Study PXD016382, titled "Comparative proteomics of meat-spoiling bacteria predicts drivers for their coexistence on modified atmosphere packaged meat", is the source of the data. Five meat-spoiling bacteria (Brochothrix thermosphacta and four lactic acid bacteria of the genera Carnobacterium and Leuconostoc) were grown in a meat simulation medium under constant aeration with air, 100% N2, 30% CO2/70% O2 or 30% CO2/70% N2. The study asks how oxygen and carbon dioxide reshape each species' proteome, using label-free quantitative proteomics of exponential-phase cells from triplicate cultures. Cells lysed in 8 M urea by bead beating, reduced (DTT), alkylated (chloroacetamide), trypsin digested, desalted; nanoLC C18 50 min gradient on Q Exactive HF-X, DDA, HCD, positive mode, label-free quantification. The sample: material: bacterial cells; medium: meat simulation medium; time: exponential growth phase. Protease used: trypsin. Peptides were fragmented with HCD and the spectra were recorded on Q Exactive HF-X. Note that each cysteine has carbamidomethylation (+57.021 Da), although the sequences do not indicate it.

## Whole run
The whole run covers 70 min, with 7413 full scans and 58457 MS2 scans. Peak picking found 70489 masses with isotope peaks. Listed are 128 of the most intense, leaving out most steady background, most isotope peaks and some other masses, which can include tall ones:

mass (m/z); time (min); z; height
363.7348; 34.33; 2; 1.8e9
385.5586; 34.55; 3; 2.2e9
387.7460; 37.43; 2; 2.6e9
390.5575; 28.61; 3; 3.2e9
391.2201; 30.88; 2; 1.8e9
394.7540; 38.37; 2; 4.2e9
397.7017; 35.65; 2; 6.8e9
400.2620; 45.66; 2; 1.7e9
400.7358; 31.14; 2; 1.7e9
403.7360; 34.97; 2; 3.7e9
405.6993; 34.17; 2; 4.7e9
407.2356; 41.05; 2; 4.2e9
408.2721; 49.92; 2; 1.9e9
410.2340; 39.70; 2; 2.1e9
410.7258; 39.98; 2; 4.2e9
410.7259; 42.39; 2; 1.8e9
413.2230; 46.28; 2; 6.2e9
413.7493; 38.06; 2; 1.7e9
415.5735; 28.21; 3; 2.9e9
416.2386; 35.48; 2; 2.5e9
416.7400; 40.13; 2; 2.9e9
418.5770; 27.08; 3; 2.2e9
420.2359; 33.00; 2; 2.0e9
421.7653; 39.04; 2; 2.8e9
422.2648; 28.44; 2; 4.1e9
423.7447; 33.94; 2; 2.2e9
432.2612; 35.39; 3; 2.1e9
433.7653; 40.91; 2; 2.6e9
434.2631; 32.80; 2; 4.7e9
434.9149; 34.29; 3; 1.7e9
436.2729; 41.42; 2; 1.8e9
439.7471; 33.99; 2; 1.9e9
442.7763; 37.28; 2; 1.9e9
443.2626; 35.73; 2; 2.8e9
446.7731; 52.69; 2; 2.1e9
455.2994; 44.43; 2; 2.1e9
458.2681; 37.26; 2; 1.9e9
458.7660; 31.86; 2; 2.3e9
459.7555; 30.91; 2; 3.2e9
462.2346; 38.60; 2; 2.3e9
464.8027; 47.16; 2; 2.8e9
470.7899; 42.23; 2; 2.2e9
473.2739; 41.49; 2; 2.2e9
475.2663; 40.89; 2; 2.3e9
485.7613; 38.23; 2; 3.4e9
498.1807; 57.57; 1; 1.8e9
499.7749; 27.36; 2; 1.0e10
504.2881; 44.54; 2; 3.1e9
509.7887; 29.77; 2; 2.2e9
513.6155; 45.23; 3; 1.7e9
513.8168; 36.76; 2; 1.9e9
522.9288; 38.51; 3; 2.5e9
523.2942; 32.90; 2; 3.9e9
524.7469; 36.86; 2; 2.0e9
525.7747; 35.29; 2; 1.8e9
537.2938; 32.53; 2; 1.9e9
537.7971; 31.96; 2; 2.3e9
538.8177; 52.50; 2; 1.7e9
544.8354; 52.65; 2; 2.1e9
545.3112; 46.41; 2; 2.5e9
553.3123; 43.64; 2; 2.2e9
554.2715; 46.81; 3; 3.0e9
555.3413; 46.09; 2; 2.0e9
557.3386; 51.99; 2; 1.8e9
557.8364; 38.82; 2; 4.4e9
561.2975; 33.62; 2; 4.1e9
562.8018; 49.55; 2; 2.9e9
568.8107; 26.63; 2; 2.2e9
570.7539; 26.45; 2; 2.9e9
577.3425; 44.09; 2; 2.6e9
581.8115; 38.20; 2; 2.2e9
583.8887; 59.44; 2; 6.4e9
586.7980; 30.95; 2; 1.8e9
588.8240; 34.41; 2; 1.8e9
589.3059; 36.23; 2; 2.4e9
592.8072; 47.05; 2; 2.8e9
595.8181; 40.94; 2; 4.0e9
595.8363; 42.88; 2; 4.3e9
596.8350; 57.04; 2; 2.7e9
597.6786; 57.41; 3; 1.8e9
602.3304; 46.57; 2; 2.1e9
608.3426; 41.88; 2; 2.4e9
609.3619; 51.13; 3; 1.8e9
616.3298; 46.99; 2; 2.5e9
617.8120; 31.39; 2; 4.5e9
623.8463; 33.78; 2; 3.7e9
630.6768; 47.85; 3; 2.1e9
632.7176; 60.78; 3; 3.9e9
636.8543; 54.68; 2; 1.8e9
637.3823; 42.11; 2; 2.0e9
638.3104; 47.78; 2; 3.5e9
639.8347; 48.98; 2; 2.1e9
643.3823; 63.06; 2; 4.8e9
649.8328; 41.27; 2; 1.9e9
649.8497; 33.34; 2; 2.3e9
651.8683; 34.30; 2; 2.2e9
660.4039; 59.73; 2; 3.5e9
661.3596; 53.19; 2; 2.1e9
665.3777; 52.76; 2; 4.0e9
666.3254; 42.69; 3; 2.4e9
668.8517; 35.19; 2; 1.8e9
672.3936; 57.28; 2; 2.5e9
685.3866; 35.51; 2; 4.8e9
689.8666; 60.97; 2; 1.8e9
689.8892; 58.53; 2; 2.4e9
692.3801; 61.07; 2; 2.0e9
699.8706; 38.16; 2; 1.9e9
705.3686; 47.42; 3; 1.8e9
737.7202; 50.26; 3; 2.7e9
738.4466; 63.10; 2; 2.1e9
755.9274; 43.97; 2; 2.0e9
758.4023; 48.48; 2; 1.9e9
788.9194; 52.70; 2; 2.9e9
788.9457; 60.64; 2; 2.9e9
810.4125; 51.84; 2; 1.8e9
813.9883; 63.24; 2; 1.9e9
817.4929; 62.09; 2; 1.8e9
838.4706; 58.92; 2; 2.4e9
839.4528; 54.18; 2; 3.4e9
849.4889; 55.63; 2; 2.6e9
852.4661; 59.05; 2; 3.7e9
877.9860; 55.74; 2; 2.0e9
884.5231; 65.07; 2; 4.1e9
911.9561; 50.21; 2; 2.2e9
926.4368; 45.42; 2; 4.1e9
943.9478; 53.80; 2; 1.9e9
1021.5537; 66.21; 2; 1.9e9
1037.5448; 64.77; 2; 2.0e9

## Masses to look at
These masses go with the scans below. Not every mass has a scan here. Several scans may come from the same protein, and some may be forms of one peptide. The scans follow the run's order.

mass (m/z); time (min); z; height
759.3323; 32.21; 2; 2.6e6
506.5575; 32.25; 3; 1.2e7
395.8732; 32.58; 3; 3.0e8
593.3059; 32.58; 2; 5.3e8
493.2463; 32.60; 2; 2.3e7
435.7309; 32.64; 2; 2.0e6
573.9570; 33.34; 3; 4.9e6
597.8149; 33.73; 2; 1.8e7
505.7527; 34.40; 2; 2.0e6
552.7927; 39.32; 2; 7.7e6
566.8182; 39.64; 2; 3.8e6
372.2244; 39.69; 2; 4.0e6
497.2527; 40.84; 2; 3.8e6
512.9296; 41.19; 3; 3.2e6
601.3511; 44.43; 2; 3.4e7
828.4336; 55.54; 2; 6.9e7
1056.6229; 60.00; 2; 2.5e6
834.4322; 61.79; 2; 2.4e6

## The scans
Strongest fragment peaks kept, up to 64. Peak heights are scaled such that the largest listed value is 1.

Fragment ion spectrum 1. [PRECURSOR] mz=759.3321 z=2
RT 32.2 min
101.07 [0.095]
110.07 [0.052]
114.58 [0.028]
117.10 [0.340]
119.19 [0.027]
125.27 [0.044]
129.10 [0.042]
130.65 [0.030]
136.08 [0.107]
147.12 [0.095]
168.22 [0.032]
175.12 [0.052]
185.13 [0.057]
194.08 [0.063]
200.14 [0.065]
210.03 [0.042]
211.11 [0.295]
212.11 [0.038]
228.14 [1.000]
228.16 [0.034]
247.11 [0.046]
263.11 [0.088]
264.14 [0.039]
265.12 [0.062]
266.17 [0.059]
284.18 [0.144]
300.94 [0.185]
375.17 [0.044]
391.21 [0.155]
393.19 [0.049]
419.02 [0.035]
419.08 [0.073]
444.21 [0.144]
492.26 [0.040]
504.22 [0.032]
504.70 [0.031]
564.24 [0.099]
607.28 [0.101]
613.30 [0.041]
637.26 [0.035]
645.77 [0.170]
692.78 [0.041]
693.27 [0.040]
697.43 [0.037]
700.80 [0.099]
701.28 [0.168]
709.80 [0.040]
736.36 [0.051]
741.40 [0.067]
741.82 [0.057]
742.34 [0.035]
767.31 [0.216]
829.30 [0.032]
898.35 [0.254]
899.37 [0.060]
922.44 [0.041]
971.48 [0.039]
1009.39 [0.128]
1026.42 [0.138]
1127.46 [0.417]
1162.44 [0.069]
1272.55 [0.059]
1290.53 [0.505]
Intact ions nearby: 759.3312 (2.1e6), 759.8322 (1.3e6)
Identified fragments: 147.12 y1 +K; 284.18 y2 +H; 444.21 y3 +C; 767.31 y5 +CY; 898.35 y6 +M; 1026.42 y7 +Q; 1127.46 y8 +T; 564.24 y8 2+; 1290.53 y9 +Y; 709.80 y10 2+ +Q; 228.14 b2 +VQ; 391.21 b3 +Y; 129.10 y1-H2O; 266.17 y2-H2O; 1009.39 y7-NH3; 700.80 y10-H2O 2+; 701.28 y10-NH3 2+; 211.11 b2-NH3; 200.14 a2; 247.11 YT-H2O internal; 265.12 YT internal; 375.17 QYT-H2O internal; 393.19 QYT internal; 101.07 immonium Q; 110.07 immonium H; 136.08 immonium Y
Best candidate: VQYTQMCYCHK [very high, 99%]
Protein: Uncharacterized protein (BTBSAS_70123, A0A1D2LG58)

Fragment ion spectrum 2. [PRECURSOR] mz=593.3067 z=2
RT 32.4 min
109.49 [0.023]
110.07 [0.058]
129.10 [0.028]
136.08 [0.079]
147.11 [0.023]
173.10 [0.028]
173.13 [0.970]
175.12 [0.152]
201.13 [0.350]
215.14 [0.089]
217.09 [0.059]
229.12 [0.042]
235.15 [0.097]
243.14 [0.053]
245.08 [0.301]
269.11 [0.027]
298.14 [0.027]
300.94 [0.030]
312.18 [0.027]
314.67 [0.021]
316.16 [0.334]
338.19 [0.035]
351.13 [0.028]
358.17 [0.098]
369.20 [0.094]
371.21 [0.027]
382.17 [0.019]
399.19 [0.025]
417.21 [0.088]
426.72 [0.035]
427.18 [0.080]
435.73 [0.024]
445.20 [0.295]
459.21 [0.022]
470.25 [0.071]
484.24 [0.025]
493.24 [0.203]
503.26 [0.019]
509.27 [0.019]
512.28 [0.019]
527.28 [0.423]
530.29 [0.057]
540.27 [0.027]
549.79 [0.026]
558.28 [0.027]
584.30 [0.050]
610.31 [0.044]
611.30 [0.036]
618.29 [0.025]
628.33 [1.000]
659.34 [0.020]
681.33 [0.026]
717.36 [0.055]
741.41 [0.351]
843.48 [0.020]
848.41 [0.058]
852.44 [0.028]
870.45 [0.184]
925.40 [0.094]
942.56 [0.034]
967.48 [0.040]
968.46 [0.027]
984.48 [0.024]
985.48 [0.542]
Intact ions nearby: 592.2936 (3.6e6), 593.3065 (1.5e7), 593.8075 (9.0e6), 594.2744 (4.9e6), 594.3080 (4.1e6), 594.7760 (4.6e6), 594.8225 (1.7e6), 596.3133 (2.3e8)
Identified fragments: 175.12 y1 +R; 312.18 y2 +H; 369.20 y3 +G; 470.25 y4 +T; 527.28 y5 +G; 628.33 y6 +T; 314.67 y6 2+; 741.41 y7 +I; 371.21 y7 2+; 870.45 y8 +E; 435.73 y8 2+; 985.48 y9 +D; 493.24 y9 2+; 549.79 y10 2+ +L; 201.13 b2 +SL; 316.16 b3 +D; 445.20 b4 +E; 558.28 b5 +I; 659.34 b6 +T; 509.27 y5-H2O; 610.31 y6-H2O; 611.30 y6-NH3; 852.44 y8-H2O; 426.72 y8-H2O 2+; 967.48 y9-H2O; 968.46 y9-NH3; 484.24 y9-H2O 2+; 298.14 b3-H2O; 427.18 b4-H2O; 540.27 b5-H2O; 173.13 a2; 417.21 a4; 530.29 a5; 584.30 parent-H2O 2+; 215.14 IT internal; 217.09 DE-CO internal; 229.12 LD internal; 243.14 EI internal; 245.08 DE internal; 358.17 LDE internal; 459.21 DEIT internal; 110.07 immonium H
Best candidate: SLDEITGTGHR [very high, 99%]
Protein: Acetate kinase (ackA, A0A1D2LLN0)
Probably mixed in: TVHMVDVNDR, 2+, precursor 593.30. Ions: 338.19 b3; 503.26 y4; 618.29 y5; 717.36 y6; 848.41 y7

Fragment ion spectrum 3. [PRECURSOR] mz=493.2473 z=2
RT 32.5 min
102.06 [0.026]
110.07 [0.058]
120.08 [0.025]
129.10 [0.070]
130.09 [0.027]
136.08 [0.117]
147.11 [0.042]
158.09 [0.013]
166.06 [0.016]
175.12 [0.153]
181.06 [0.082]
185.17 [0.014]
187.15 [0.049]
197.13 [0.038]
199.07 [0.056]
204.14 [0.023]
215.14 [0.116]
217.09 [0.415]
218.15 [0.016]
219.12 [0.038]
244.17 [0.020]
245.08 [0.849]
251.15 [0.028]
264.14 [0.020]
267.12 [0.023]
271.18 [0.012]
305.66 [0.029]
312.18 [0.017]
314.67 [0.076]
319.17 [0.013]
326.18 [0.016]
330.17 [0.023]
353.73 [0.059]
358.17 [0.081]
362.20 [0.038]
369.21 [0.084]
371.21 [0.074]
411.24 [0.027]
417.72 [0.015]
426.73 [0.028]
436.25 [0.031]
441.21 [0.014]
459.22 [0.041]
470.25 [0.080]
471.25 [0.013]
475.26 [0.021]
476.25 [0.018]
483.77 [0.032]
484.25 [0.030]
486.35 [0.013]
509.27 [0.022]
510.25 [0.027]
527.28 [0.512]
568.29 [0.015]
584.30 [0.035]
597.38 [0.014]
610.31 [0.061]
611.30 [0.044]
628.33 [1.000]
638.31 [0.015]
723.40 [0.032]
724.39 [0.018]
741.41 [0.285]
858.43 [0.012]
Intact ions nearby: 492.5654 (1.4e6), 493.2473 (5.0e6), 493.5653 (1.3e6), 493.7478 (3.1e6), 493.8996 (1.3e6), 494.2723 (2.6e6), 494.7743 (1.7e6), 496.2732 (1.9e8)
Relative to scan 2, this peptide measures about 200.12 Da lighter. The two peak together, so the shorter may have broken off the longer in the ion source. Shared peaks include that scan's y2, y3, y4, y5, y6, y6 2+, y7 and y7 2+. Moved by the same mass: that scan's b4 to 245.08 (b2 here), b5 to 358.17 (b3 here), b6 to 459.22 (b4 here).
Identified fragments: 175.12 y1 +R; 312.18 y2 +H; 369.21 y3 +G; 470.25 y4 +T; 527.28 y5 +G; 264.14 y5 2+; 628.33 y6 +T; 314.67 y6 2+; 741.41 y7 +I; 371.21 y7 2+; 245.08 b2 +DE; 358.17 b3 +I; 459.22 b4 +T; 158.09 y1-NH3; 509.27 y5-H2O; 510.25 y5-NH3; 610.31 y6-H2O; 611.30 y6-NH3; 305.66 y6-H2O 2+; 723.40 y7-H2O; 724.39 y7-NH3; 362.20 y7-H2O 2+; 426.73 y8-H2O 2+; 441.21 b4-H2O; 217.09 a2; 330.17 a3; 187.15 IT-CO internal; 197.13 IT-H2O internal; 215.14 IT internal; 102.06 immonium E; 110.07 immonium H
Best candidate: DEITGTGHR [very high, 99%]
Protein: Acetate kinase (ackA, A0A1D2LLN0)

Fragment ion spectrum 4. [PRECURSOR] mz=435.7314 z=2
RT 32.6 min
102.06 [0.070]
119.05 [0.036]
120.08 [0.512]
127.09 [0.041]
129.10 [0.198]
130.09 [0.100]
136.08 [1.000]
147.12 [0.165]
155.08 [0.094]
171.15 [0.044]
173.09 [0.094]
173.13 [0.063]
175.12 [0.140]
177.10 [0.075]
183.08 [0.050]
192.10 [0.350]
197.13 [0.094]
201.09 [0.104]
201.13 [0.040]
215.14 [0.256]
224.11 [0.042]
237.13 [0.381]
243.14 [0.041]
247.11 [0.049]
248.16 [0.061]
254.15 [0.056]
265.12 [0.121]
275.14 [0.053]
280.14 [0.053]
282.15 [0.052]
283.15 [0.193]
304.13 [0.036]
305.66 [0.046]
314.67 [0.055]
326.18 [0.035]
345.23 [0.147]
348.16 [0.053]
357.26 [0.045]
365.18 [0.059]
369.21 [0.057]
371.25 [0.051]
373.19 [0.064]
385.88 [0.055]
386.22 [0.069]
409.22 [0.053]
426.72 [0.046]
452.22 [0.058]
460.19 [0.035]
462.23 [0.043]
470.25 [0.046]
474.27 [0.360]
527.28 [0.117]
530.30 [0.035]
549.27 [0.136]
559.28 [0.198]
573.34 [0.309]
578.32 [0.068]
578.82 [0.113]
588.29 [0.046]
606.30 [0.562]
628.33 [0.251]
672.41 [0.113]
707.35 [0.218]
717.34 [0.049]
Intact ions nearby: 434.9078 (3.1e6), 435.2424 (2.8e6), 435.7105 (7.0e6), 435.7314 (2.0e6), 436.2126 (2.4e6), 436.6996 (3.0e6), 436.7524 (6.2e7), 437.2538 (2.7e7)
Relative to scan 3, the neutral mass is about 115.03 Da lighter. Shared peaks include that scan's y1, y3, y4, y5, y6 and y6 2+. Shifted by that mass: that scan's b3 to 243.14 (b2 here).
Identified fragments: 175.12 y1 +R; 369.21 y3 +GH; 470.25 y4 +T; 527.28 y5 +G; 628.33 y6 +T; 314.67 y6 2+; 243.14 b2 +EI; 559.28 b6; 305.66 y6-H2O 2+; 326.18 b3-H2O; 102.06 a1; 215.14 a2; 426.72 parent-H2O 2+
Best candidate: EITGTGHR [high, 85%]; or another sequence or form [very low, 15%]
Protein: Acetate kinase (ackA, A0A1D2LLN0)

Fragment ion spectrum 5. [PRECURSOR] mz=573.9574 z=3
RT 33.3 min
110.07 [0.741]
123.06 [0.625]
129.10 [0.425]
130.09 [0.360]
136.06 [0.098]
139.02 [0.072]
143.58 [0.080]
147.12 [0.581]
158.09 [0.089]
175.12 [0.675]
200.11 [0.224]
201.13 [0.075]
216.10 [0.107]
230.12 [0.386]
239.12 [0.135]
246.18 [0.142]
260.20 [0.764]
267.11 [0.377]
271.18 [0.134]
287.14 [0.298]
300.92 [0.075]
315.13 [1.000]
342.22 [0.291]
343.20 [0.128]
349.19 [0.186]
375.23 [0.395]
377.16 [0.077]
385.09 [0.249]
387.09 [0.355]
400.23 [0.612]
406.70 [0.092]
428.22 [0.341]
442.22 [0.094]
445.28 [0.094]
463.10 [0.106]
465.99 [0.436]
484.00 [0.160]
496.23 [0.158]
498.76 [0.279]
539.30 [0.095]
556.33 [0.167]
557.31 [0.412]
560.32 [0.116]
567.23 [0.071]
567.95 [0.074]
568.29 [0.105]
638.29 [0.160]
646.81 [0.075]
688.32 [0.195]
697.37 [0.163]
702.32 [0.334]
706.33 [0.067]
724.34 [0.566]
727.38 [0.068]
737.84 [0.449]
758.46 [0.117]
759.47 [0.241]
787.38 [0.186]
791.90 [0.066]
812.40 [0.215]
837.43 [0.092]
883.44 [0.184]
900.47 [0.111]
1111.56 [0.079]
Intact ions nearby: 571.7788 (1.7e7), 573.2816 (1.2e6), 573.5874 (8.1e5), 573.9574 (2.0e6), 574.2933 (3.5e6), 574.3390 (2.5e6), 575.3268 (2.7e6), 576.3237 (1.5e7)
Identified fragments: 147.12 y1 +K; 246.18 y2 +V; 445.28 y4 +QA; 560.32 y5 +D; 697.37 y6 +H; 349.19 y6 2+; 812.40 y7 +D; 406.70 y7 2+; 883.44 y8 +A; 442.22 y8 2+; 498.76 y9 2+ +L; 1111.56 y10 +D; 727.38 y13 2+ +QTL; 791.90 y14 2+ +E; 267.11 b2 +HE; 496.23 b4 +QT; 724.34 b6 +LD; 837.43 b7 +L; 638.29 b11 2+; 702.32 b12 2+ +Q; 737.84 b13 2+ +A; 787.38 b14 2+ +V; 129.10 y1-H2O; 130.09 y1-NH3; 377.16 b3-H2O; 706.33 b6-H2O; 239.12 a2; 567.95 parent-H2O 3+; 315.13 DQA internal; 343.20 QTL internal; 110.07 immonium H; 568.29 parent-H2O 3+ isotope
Best candidate: HEQTLDLADHDQAVK [very high, 99%]
Protein: Acetate kinase (ackA, A0A1D2LLN0)

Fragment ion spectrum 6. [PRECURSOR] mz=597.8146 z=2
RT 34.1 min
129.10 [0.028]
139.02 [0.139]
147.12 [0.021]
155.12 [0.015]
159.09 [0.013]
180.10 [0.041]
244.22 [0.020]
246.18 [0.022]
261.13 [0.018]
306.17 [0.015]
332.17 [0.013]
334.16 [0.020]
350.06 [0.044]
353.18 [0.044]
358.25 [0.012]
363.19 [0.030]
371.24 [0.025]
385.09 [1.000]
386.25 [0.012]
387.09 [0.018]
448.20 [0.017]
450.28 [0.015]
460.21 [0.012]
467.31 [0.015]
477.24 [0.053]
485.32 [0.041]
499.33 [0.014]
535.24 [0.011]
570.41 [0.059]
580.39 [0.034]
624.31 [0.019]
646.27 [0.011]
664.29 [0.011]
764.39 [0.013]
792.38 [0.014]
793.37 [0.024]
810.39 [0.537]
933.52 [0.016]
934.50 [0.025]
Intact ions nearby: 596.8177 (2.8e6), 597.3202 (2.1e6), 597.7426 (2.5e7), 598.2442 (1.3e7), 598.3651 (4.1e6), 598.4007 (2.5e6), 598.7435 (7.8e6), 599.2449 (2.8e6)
Identified fragments: 147.12 y1 +K; 764.39 y8; 934.50 y10 +AV; 261.13 b2 +IM(+15.99); 332.17 b3 +A; 129.10 y1-H2O
Best candidate: IM(+15.99)AVN(+0.98)AGSSSLK [low, 50%]; or another sequence or form [low, 50%]
Protein: Acetate kinase (ackA, A0A1D2LLN0), if the peptide is right

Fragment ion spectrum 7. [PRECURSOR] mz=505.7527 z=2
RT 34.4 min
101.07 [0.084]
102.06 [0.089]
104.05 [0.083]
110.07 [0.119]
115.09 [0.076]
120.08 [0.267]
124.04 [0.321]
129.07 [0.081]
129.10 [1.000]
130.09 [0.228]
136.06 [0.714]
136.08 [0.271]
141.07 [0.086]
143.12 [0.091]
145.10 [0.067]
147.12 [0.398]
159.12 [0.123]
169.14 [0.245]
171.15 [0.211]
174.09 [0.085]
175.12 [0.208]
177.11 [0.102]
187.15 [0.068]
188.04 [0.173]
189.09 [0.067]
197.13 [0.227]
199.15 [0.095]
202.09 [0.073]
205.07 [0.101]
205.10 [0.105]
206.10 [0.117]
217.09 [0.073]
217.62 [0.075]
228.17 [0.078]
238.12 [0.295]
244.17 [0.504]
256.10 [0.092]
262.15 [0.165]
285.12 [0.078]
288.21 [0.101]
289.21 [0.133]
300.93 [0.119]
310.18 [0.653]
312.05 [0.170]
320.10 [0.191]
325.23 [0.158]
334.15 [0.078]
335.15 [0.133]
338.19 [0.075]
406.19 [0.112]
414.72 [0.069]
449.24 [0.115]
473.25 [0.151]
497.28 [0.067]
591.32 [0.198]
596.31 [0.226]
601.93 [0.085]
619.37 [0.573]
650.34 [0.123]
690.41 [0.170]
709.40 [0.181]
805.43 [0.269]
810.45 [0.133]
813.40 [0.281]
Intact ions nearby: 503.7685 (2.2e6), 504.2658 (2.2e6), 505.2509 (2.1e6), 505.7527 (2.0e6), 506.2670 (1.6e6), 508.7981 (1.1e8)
Identified fragments: 175.12 y1 +R; 338.19 y2 +Y; 619.37 y5 +PLA; 690.41 y6 +A; 805.43 y7 +D; 205.07 b2 +GM(+15.99); 320.10 b3 +D; 141.07 b2-CH4SO; 256.10 b3-CH4SO; 473.25 parent-CH4SO 2+; 104.05 immonium M; 136.08 immonium Y
Best candidate: GM(+15.99)DAPLAYR via the M+1 peak [very high, 99%]
Protein: Replication-associated recombination protein A (rarA, A0A2X0QDE6)

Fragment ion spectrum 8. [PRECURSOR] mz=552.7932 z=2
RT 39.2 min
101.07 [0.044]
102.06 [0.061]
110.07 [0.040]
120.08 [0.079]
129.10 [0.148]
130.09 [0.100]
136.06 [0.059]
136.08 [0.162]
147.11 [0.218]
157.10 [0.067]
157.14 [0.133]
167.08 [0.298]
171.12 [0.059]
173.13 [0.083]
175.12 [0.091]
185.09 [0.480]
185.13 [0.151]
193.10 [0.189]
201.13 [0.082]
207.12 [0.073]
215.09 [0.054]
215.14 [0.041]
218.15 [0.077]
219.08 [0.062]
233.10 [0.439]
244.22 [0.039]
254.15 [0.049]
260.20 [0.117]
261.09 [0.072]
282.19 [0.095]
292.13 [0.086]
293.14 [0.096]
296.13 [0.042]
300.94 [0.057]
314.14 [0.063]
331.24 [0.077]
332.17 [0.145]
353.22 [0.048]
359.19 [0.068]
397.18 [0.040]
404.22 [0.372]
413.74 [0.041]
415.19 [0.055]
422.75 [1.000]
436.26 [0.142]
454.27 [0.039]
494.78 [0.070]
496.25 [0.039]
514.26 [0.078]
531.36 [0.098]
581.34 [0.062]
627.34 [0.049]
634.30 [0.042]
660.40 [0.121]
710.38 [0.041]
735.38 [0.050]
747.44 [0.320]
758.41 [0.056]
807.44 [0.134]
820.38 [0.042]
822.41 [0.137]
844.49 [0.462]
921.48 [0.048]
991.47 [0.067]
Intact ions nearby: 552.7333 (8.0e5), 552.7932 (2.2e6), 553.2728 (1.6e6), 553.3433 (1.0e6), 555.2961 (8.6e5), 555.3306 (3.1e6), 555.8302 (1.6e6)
Identified fragments: 147.11 y1 +K; 218.15 y2 +A; 331.24 y3 +L; 531.36 y5 +TV; 660.40 y6 +E; 747.44 y7 +S; 844.49 y8 +P; 422.75 y8 2+; 261.09 b2 +EM; 129.10 y1-H2O; 130.09 y1-NH3; 201.13 y2-NH3; 413.74 y8-H2O 2+; 102.06 a1; 233.10 a2; 296.13 PSE-H2O internal; 314.14 PSE internal; 415.19 PSET internal; 514.26 PSETV internal; 627.34 PSETVL internal
Best candidate: EMPSETVLAK [high, 90%]; or EMPSETVIAK [very low, 5%]
The I/L forms fit the peaks equally well.
Protein: Acetate kinase (ackA, A0A1D2LLN0)

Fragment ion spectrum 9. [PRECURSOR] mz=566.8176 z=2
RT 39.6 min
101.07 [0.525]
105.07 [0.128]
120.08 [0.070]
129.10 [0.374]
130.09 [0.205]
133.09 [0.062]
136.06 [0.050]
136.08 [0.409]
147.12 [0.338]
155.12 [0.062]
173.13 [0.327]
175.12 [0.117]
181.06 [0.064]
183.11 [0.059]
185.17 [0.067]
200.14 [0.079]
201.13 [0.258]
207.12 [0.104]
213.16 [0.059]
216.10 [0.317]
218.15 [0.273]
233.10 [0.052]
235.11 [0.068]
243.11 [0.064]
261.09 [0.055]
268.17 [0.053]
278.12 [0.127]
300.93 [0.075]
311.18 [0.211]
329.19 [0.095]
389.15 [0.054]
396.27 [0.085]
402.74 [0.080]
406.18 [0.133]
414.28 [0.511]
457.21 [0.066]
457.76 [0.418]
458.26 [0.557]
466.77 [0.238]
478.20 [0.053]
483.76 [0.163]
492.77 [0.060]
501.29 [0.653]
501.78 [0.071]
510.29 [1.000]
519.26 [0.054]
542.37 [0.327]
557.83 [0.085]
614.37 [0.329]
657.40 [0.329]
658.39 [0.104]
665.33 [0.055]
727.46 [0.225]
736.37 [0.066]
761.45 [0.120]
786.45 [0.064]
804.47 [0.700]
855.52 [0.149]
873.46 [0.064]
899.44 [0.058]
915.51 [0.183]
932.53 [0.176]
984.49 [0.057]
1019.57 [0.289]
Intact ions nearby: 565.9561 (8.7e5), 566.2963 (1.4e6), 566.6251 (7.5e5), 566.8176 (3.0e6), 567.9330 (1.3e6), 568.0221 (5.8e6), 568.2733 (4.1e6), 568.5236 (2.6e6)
Identified fragments: 175.12 y1 +R; 501.29 y4 +PTQ; 614.37 y5 +L; 727.46 y6 +L; 855.52 y7 +Q; 278.12 b2 +YN; 406.18 b3 +Q; 519.26 b4 +L; 261.09 b2-NH3; 389.15 b3-NH3; 101.07 immonium Q; 136.08 immonium Y
Best candidate: YNQLLPTQR [very high, 99%]
Protein: Acetyltransferase (maa, A0A2X0QLY9)

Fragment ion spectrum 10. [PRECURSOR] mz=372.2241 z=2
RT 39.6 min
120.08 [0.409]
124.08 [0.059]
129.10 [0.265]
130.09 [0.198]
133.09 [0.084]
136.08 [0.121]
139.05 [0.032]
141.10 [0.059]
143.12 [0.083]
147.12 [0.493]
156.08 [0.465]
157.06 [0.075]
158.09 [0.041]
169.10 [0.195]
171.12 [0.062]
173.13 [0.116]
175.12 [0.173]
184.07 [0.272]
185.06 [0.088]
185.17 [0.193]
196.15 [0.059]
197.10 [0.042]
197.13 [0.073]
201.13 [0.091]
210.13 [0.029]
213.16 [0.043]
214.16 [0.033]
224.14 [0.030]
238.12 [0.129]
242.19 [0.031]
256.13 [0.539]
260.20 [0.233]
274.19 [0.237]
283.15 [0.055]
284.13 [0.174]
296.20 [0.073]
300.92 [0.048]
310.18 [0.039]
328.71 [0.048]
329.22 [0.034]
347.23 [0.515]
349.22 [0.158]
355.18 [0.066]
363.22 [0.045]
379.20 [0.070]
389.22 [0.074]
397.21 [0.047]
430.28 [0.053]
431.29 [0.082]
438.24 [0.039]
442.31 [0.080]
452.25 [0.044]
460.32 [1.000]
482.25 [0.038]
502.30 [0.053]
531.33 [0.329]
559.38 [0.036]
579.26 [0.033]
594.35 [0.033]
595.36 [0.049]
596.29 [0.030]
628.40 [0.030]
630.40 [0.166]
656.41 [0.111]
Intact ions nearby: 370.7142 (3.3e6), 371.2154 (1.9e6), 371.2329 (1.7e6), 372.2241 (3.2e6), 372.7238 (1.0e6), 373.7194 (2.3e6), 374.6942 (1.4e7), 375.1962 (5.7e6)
Identified fragments: 147.12 y1 +K; 260.20 y2 +I; 347.23 y3 +S; 460.32 y4 +I; 559.38 y5 +V; 185.06 b2 +DS(-18.01); 284.13 b3 +V; 397.21 b4 +I; 129.10 y1-H2O; 130.09 y1-NH3; 242.19 y2-H2O; 442.31 y4-H2O; 379.20 b4-H2O; 157.06 a2; 256.13 a3; 141.10 S(-18.01)V-CO internal; 169.10 S(-18.01)V internal; 173.13 IS-CO internal; 185.17 VI-CO internal; 201.13 IS internal; 213.16 VI internal
Best candidate: DS(-18.01)VISIK [low, 45%]; or D(-18.01)SVISIK [low, 45%]
Same sequence; the site is what is uncertain.
Protein: Acetate kinase (ackA, A0A1D2LLN0)

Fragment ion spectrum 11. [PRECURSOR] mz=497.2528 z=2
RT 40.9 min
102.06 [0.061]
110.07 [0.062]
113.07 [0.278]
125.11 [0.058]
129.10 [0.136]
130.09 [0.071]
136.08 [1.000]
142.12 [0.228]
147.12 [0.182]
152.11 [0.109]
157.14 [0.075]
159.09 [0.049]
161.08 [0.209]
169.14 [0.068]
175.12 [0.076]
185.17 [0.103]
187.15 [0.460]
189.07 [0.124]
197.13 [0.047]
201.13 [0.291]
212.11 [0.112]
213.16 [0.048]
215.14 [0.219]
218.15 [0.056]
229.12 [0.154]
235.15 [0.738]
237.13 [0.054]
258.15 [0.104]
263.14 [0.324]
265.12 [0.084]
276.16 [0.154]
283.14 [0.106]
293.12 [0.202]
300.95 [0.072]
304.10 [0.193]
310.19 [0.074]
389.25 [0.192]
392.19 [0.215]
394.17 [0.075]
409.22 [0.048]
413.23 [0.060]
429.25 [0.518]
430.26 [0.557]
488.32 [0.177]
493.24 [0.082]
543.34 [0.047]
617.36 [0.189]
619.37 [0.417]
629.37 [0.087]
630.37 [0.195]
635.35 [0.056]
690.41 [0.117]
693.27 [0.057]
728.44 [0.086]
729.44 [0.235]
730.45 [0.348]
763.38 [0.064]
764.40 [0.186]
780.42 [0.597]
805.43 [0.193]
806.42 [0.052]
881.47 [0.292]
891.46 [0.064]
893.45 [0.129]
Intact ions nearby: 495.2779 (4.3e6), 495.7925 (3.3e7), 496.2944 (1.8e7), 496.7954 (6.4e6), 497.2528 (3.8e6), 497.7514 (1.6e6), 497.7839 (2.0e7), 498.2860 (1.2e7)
Identified fragments: 175.12 y1 +R; 409.22 y3 +AY; 619.37 y5 +PL; 310.19 y5 2+; 690.41 y6 +A; 805.43 y7 +D; 189.07 b2 +GM; 304.10 b3 +D; 161.08 a2; 136.08 immonium Y
Best candidate: GMDAPLAYR [very high, 99%]
Protein: Replication-associated recombination protein A (rarA, A0A2X0QDE6)

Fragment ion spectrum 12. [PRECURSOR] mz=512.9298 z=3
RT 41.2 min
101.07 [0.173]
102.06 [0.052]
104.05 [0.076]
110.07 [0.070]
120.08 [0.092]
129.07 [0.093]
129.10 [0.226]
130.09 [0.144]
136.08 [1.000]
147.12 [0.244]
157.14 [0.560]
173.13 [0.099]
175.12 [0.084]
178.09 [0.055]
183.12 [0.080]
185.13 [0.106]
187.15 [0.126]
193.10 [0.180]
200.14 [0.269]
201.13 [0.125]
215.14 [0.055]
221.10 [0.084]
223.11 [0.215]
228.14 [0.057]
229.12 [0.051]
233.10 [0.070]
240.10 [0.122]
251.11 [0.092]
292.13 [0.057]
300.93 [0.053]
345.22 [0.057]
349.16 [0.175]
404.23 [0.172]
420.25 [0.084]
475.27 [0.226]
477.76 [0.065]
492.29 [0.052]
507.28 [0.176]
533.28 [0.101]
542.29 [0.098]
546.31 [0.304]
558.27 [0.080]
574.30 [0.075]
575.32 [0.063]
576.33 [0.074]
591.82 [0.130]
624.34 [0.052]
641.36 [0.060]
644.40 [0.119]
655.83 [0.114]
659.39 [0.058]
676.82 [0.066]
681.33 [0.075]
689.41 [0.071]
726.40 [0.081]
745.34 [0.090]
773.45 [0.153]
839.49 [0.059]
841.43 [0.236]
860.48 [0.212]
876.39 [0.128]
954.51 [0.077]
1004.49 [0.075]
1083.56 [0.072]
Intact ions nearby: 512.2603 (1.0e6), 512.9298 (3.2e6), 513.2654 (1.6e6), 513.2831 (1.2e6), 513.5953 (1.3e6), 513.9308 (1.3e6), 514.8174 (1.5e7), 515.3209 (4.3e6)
Identified fragments: 147.12 y1 +K; 345.22 y3 +PT; 492.29 y4 +F; 841.43 y7 +PHD; 1004.49 y8 +Y; 676.82 y11 2+ +GYQ; 185.13 b2 +AI; 533.28 b5 +GYQ; 129.10 y1-H2O; 130.09 y1-NH3; 558.27 y9-NH3 2+; 157.14 a2; 349.16 GYQ internal; 101.07 immonium Q; 110.07 immonium H; 120.08 immonium F; 136.08 immonium Y
Best candidate: AIGYQYPHDFPTK [very high, 99%]
Protein: Replication-associated recombination protein A (rarA, A0A2X0QDE6)
Probably mixed in: QQVVEDLYRPYK, 3+, precursor 513.28. Ions: 726.40 y5; 839.49 y6; 954.51 y7; 1083.56 y8

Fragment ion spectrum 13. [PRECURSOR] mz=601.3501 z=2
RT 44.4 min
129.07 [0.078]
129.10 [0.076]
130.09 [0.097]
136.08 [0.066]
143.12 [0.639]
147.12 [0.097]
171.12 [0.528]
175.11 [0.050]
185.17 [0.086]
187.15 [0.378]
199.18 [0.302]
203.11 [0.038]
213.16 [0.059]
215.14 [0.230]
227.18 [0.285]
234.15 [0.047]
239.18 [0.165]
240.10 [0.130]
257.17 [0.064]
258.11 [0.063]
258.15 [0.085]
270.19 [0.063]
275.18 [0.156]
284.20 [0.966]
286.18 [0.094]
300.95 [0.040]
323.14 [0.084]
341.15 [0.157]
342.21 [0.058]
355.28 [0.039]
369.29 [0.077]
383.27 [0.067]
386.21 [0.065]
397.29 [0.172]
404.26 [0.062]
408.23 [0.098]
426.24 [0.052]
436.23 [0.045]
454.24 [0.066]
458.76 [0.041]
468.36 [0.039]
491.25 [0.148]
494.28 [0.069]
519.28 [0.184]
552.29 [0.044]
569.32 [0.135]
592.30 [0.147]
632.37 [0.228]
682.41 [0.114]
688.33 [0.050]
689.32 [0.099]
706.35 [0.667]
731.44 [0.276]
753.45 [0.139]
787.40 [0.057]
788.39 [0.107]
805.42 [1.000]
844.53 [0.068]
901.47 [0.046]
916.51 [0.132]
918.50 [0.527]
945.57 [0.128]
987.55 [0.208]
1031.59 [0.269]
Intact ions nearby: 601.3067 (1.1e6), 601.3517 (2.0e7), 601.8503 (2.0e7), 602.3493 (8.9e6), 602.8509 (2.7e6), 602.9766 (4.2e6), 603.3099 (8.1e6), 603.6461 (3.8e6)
Identified fragments: 147.12 y1 +K; 275.18 y2 +Q; 491.25 y4 +SE; 592.30 y5 +T; 706.35 y6 +N; 805.42 y7 +V; 918.50 y8 +L; 1031.59 y9 +L; 171.12 b2 +GI; 284.20 b3 +L; 397.29 b4 +L; 129.10 y1-H2O; 130.09 y1-NH3; 257.17 y2-H2O; 258.15 y2-NH3; 386.21 y3-H2O; 688.33 y6-H2O; 689.32 y6-NH3; 787.40 y7-H2O; 788.39 y7-NH3; 901.47 y8-NH3; 143.12 a2; 369.29 a4; 185.17 LV-CO internal; 199.18 IL-CO internal; 213.16 LV internal; 227.18 IL internal; 240.10 EQ-H2O internal; 258.11 EQ internal
Best candidate: GILLVNTSEQK [very high, 99%]
Protein: Uncharacterized protein (BTBSAS_70123, A0A1D2LG58)

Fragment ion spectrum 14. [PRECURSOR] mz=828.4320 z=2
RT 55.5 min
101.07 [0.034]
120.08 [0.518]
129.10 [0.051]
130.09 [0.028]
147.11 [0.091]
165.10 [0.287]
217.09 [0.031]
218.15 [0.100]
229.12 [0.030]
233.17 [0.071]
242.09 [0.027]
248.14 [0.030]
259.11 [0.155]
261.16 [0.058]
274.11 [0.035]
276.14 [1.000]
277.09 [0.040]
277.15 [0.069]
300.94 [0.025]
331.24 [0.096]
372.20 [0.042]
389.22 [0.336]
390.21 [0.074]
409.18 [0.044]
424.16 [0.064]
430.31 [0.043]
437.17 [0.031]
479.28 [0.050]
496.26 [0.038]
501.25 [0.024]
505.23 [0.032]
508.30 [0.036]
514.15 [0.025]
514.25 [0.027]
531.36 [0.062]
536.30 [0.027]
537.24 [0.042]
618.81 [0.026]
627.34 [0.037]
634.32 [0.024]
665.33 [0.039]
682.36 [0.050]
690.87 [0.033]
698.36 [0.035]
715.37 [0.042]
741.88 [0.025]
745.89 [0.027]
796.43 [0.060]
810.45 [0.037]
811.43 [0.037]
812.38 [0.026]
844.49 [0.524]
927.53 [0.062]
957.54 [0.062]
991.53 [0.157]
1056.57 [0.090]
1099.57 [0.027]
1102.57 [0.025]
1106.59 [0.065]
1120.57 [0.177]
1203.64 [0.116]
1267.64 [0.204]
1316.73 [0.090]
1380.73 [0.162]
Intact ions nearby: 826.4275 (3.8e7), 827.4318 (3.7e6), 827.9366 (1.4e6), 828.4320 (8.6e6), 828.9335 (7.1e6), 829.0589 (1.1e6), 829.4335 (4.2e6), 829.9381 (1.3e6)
Against scan 8, the neutral mass is about 551.28 Da heavier. The peaks in common include that scan's y1, y2, y3, y5 and y8. Shifted by that mass: that scan's b2 to 812.38 (b6 here).
Identified fragments: 147.11 y1 +K; 218.15 y2 +A; 331.24 y3 +L; 430.31 y4 +V; 531.36 y5 +T; 844.49 y8 +PSE; 991.53 y9 +M(+15.99); 1120.57 y10 +E; 1267.64 y11 +F; 634.32 y11 2+; 1380.73 y12 +L; 690.87 y12 2+; 276.14 b2 +FQ; 389.22 b3 +L; 536.30 b4 +F; 665.33 b5 +E; 812.38 b6 +M(+15.99); 129.10 y1-H2O; 130.09 y1-NH3; 927.53 y9-CH4SO; 1056.57 y10-CH4SO; 1102.57 y10-H2O; 1203.64 y11-CH4SO; 1316.73 y12-CH4SO; 682.36 y12-NH3 2+; 745.89 y13-H2O 2+; 259.11 b2-NH3; 372.20 b3-NH3; 248.14 a2; 508.30 a4; 796.43 parent-CH4SO 2+; 217.09 SE internal; 233.17 LF-CO internal; 261.16 LF internal; 277.09 EM(+15.99) internal; 390.21 LFE internal; 424.16 FEM(+15.99) internal; 627.34 PSETVL internal; 101.07 immonium Q; 120.08 immonium F
Best candidate: FQLFEM(+15.99)PSETVLAK [very high, 99%]
Protein: Acetate kinase (ackA, A0A1D2LLN0)

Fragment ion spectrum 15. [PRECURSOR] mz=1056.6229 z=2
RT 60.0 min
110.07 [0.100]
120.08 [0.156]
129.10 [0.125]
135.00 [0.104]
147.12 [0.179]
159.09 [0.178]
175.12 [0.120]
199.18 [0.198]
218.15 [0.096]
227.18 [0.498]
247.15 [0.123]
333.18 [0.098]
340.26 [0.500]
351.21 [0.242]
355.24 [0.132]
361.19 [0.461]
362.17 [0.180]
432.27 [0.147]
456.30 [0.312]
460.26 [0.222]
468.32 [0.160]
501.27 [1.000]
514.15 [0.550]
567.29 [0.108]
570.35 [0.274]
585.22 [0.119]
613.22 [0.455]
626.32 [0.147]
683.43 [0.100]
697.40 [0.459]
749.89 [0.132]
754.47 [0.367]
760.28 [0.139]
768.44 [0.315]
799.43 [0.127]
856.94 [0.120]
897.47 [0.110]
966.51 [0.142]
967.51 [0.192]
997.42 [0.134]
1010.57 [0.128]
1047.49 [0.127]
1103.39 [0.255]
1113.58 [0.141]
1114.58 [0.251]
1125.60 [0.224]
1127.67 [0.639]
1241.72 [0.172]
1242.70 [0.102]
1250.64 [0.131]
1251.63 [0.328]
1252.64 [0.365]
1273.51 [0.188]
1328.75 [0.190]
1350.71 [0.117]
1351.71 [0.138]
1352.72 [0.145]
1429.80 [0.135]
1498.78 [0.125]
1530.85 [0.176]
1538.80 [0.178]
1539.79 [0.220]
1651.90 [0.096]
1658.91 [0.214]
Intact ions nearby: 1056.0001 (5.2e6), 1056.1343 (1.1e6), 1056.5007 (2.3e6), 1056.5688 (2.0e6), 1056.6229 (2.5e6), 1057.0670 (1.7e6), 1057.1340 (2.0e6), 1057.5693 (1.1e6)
Identified fragments: 175.12 y1 +R; 456.30 y4 +PAI; 570.35 y5 +N; 683.43 y6 +I; 754.47 y7 +A; 1127.67 y10 +PYI; 1241.72 y11 +N; 1328.75 y12 +S; 1429.80 y13 +T; 1530.85 y14 +T; 1658.91 y16 +GA; 227.18 b2 +II; 340.26 b3 +L; 199.18 a2; 355.24 LIGA internal
Best candidate: IILIGATTSNPYIAINPAIR via the M+1 peak [moderate, 65%]; or another sequence or form [very low, 35%]
Protein: Replication-associated recombination protein A (rarA, A0A2X0QDE6), if the peptide is right

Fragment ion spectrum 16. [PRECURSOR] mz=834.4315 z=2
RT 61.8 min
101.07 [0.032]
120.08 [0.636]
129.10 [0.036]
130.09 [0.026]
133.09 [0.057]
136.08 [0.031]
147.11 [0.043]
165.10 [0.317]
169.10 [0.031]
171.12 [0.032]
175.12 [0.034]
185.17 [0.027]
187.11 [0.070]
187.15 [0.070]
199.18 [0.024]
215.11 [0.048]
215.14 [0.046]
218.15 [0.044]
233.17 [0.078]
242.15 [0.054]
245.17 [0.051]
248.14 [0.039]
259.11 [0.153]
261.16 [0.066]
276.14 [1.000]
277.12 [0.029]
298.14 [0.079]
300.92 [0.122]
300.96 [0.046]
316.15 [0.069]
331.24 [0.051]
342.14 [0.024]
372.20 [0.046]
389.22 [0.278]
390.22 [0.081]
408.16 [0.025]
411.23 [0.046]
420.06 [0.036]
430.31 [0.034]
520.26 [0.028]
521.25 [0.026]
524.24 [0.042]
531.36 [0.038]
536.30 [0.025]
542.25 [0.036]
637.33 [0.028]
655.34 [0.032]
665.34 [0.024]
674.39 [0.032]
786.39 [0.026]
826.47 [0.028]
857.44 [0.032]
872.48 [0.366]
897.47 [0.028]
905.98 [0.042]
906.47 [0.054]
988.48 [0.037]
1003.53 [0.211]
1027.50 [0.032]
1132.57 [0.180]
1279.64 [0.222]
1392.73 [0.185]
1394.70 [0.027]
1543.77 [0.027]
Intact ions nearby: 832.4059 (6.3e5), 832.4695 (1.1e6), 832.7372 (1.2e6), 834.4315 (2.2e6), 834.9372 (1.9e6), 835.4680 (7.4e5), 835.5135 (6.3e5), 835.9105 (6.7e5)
Against scan 14, this peptide measures about 12.00 Da heavier. The peaks in common include scan 14's b2, b3, b5, y1, y2, y3, y4 and y5. Moved by the same mass: scan 14's y9 to 1003.53, y10 to 1132.57, y11 to 1279.64, y12 to 1392.73.
Identified fragments: 147.11 y1 +K; 218.15 y2 +A; 331.24 y3 +L; 430.31 y4 +V; 531.36 y5 +T; 872.48 y8 +PS(+27.99)E; 1003.53 y9 +M; 1132.57 y10 +E; 1279.64 y11 +F; 1392.73 y12 +L; 276.14 b2 +FQ; 389.22 b3 +L; 665.34 b5 +FE; 129.10 y1-H2O; 130.09 y1-NH3; 259.11 b2-NH3; 372.20 b3-NH3; 248.14 a2; 233.17 LF-CO internal; 242.15 QL internal; 261.16 LF internal; 342.14 PS(+27.99)E internal; 408.16 FEM internal; 521.25 LFEM internal; 542.25 PS(+27.99)ETV internal; 655.34 PS(+27.99)ETVL internal; 101.07 immonium Q; 120.08 immonium F
Best candidate: FQLFEMPS(+27.99)ETVLAK [high, 85%]; or another sequence or form [very low, 15%]
Protein: Acetate kinase (ackA, A0A1D2LLN0)

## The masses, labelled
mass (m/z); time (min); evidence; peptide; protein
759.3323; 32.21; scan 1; VQYTQMCYCHK; Uncharacterized protein (A0A1D2LG58)
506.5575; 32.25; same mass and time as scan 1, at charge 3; VQYTQMCYCHK; Uncharacterized protein (A0A1D2LG58)
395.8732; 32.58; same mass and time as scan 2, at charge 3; SLDEITGTGHR; ackA
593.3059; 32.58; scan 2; SLDEITGTGHR; ackA
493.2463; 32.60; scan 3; DEITGTGHR; ackA
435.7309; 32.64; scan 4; EITGTGHR; ackA
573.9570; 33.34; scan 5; HEQTLDLADHDQAVK; ackA
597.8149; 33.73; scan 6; IM(+15.99)AVN(+0.98)AGSSSLK (only a guess); ackA, if the peptide is right
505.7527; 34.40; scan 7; GM(+15.99)DAPLAYR via the M+1 peak; rarA
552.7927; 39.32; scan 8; EMPSETVLAK; ackA
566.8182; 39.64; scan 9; YNQLLPTQR; maa
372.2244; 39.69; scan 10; DS(-18.01)VISIK (site uncertain); ackA
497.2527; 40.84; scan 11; GMDAPLAYR; rarA
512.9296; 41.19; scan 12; AIGYQYPHDFPTK; rarA
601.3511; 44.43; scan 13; GILLVNTSEQK; Uncharacterized protein (A0A1D2LG58)
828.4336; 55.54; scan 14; FQLFEM(+15.99)PSETVLAK; ackA
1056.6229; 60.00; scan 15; IILIGATTSNPYIAINPAIR via the M+1 peak (uncertain); rarA, if the peptide is right
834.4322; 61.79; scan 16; FQLFEMPS(+27.99)ETVLAK; ackA

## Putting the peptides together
- Scans 1 and 13: 2 peptides of Uncharacterized protein (BTBSAS_70123, A0A1D2LG58). These scans cover residues 149-170 of its 218 residues.
- Scans 2, 3, 4, 5, 8, 10, 14 and 16: 7 peptides of Acetate kinase (ackA, A0A1D2LLN0). These scans cover residues 16-29, 39-45, 52-66 and 80-90 of its 401 residues. Scan 6 may belong here too.
- Scans 7, 11 and 12: 2 peptides of Replication-associated recombination protein A (rarA, A0A2X0QDE6). These scans cover residues 2-10 and 372-384 of its 430 residues. Scan 15 may belong here too.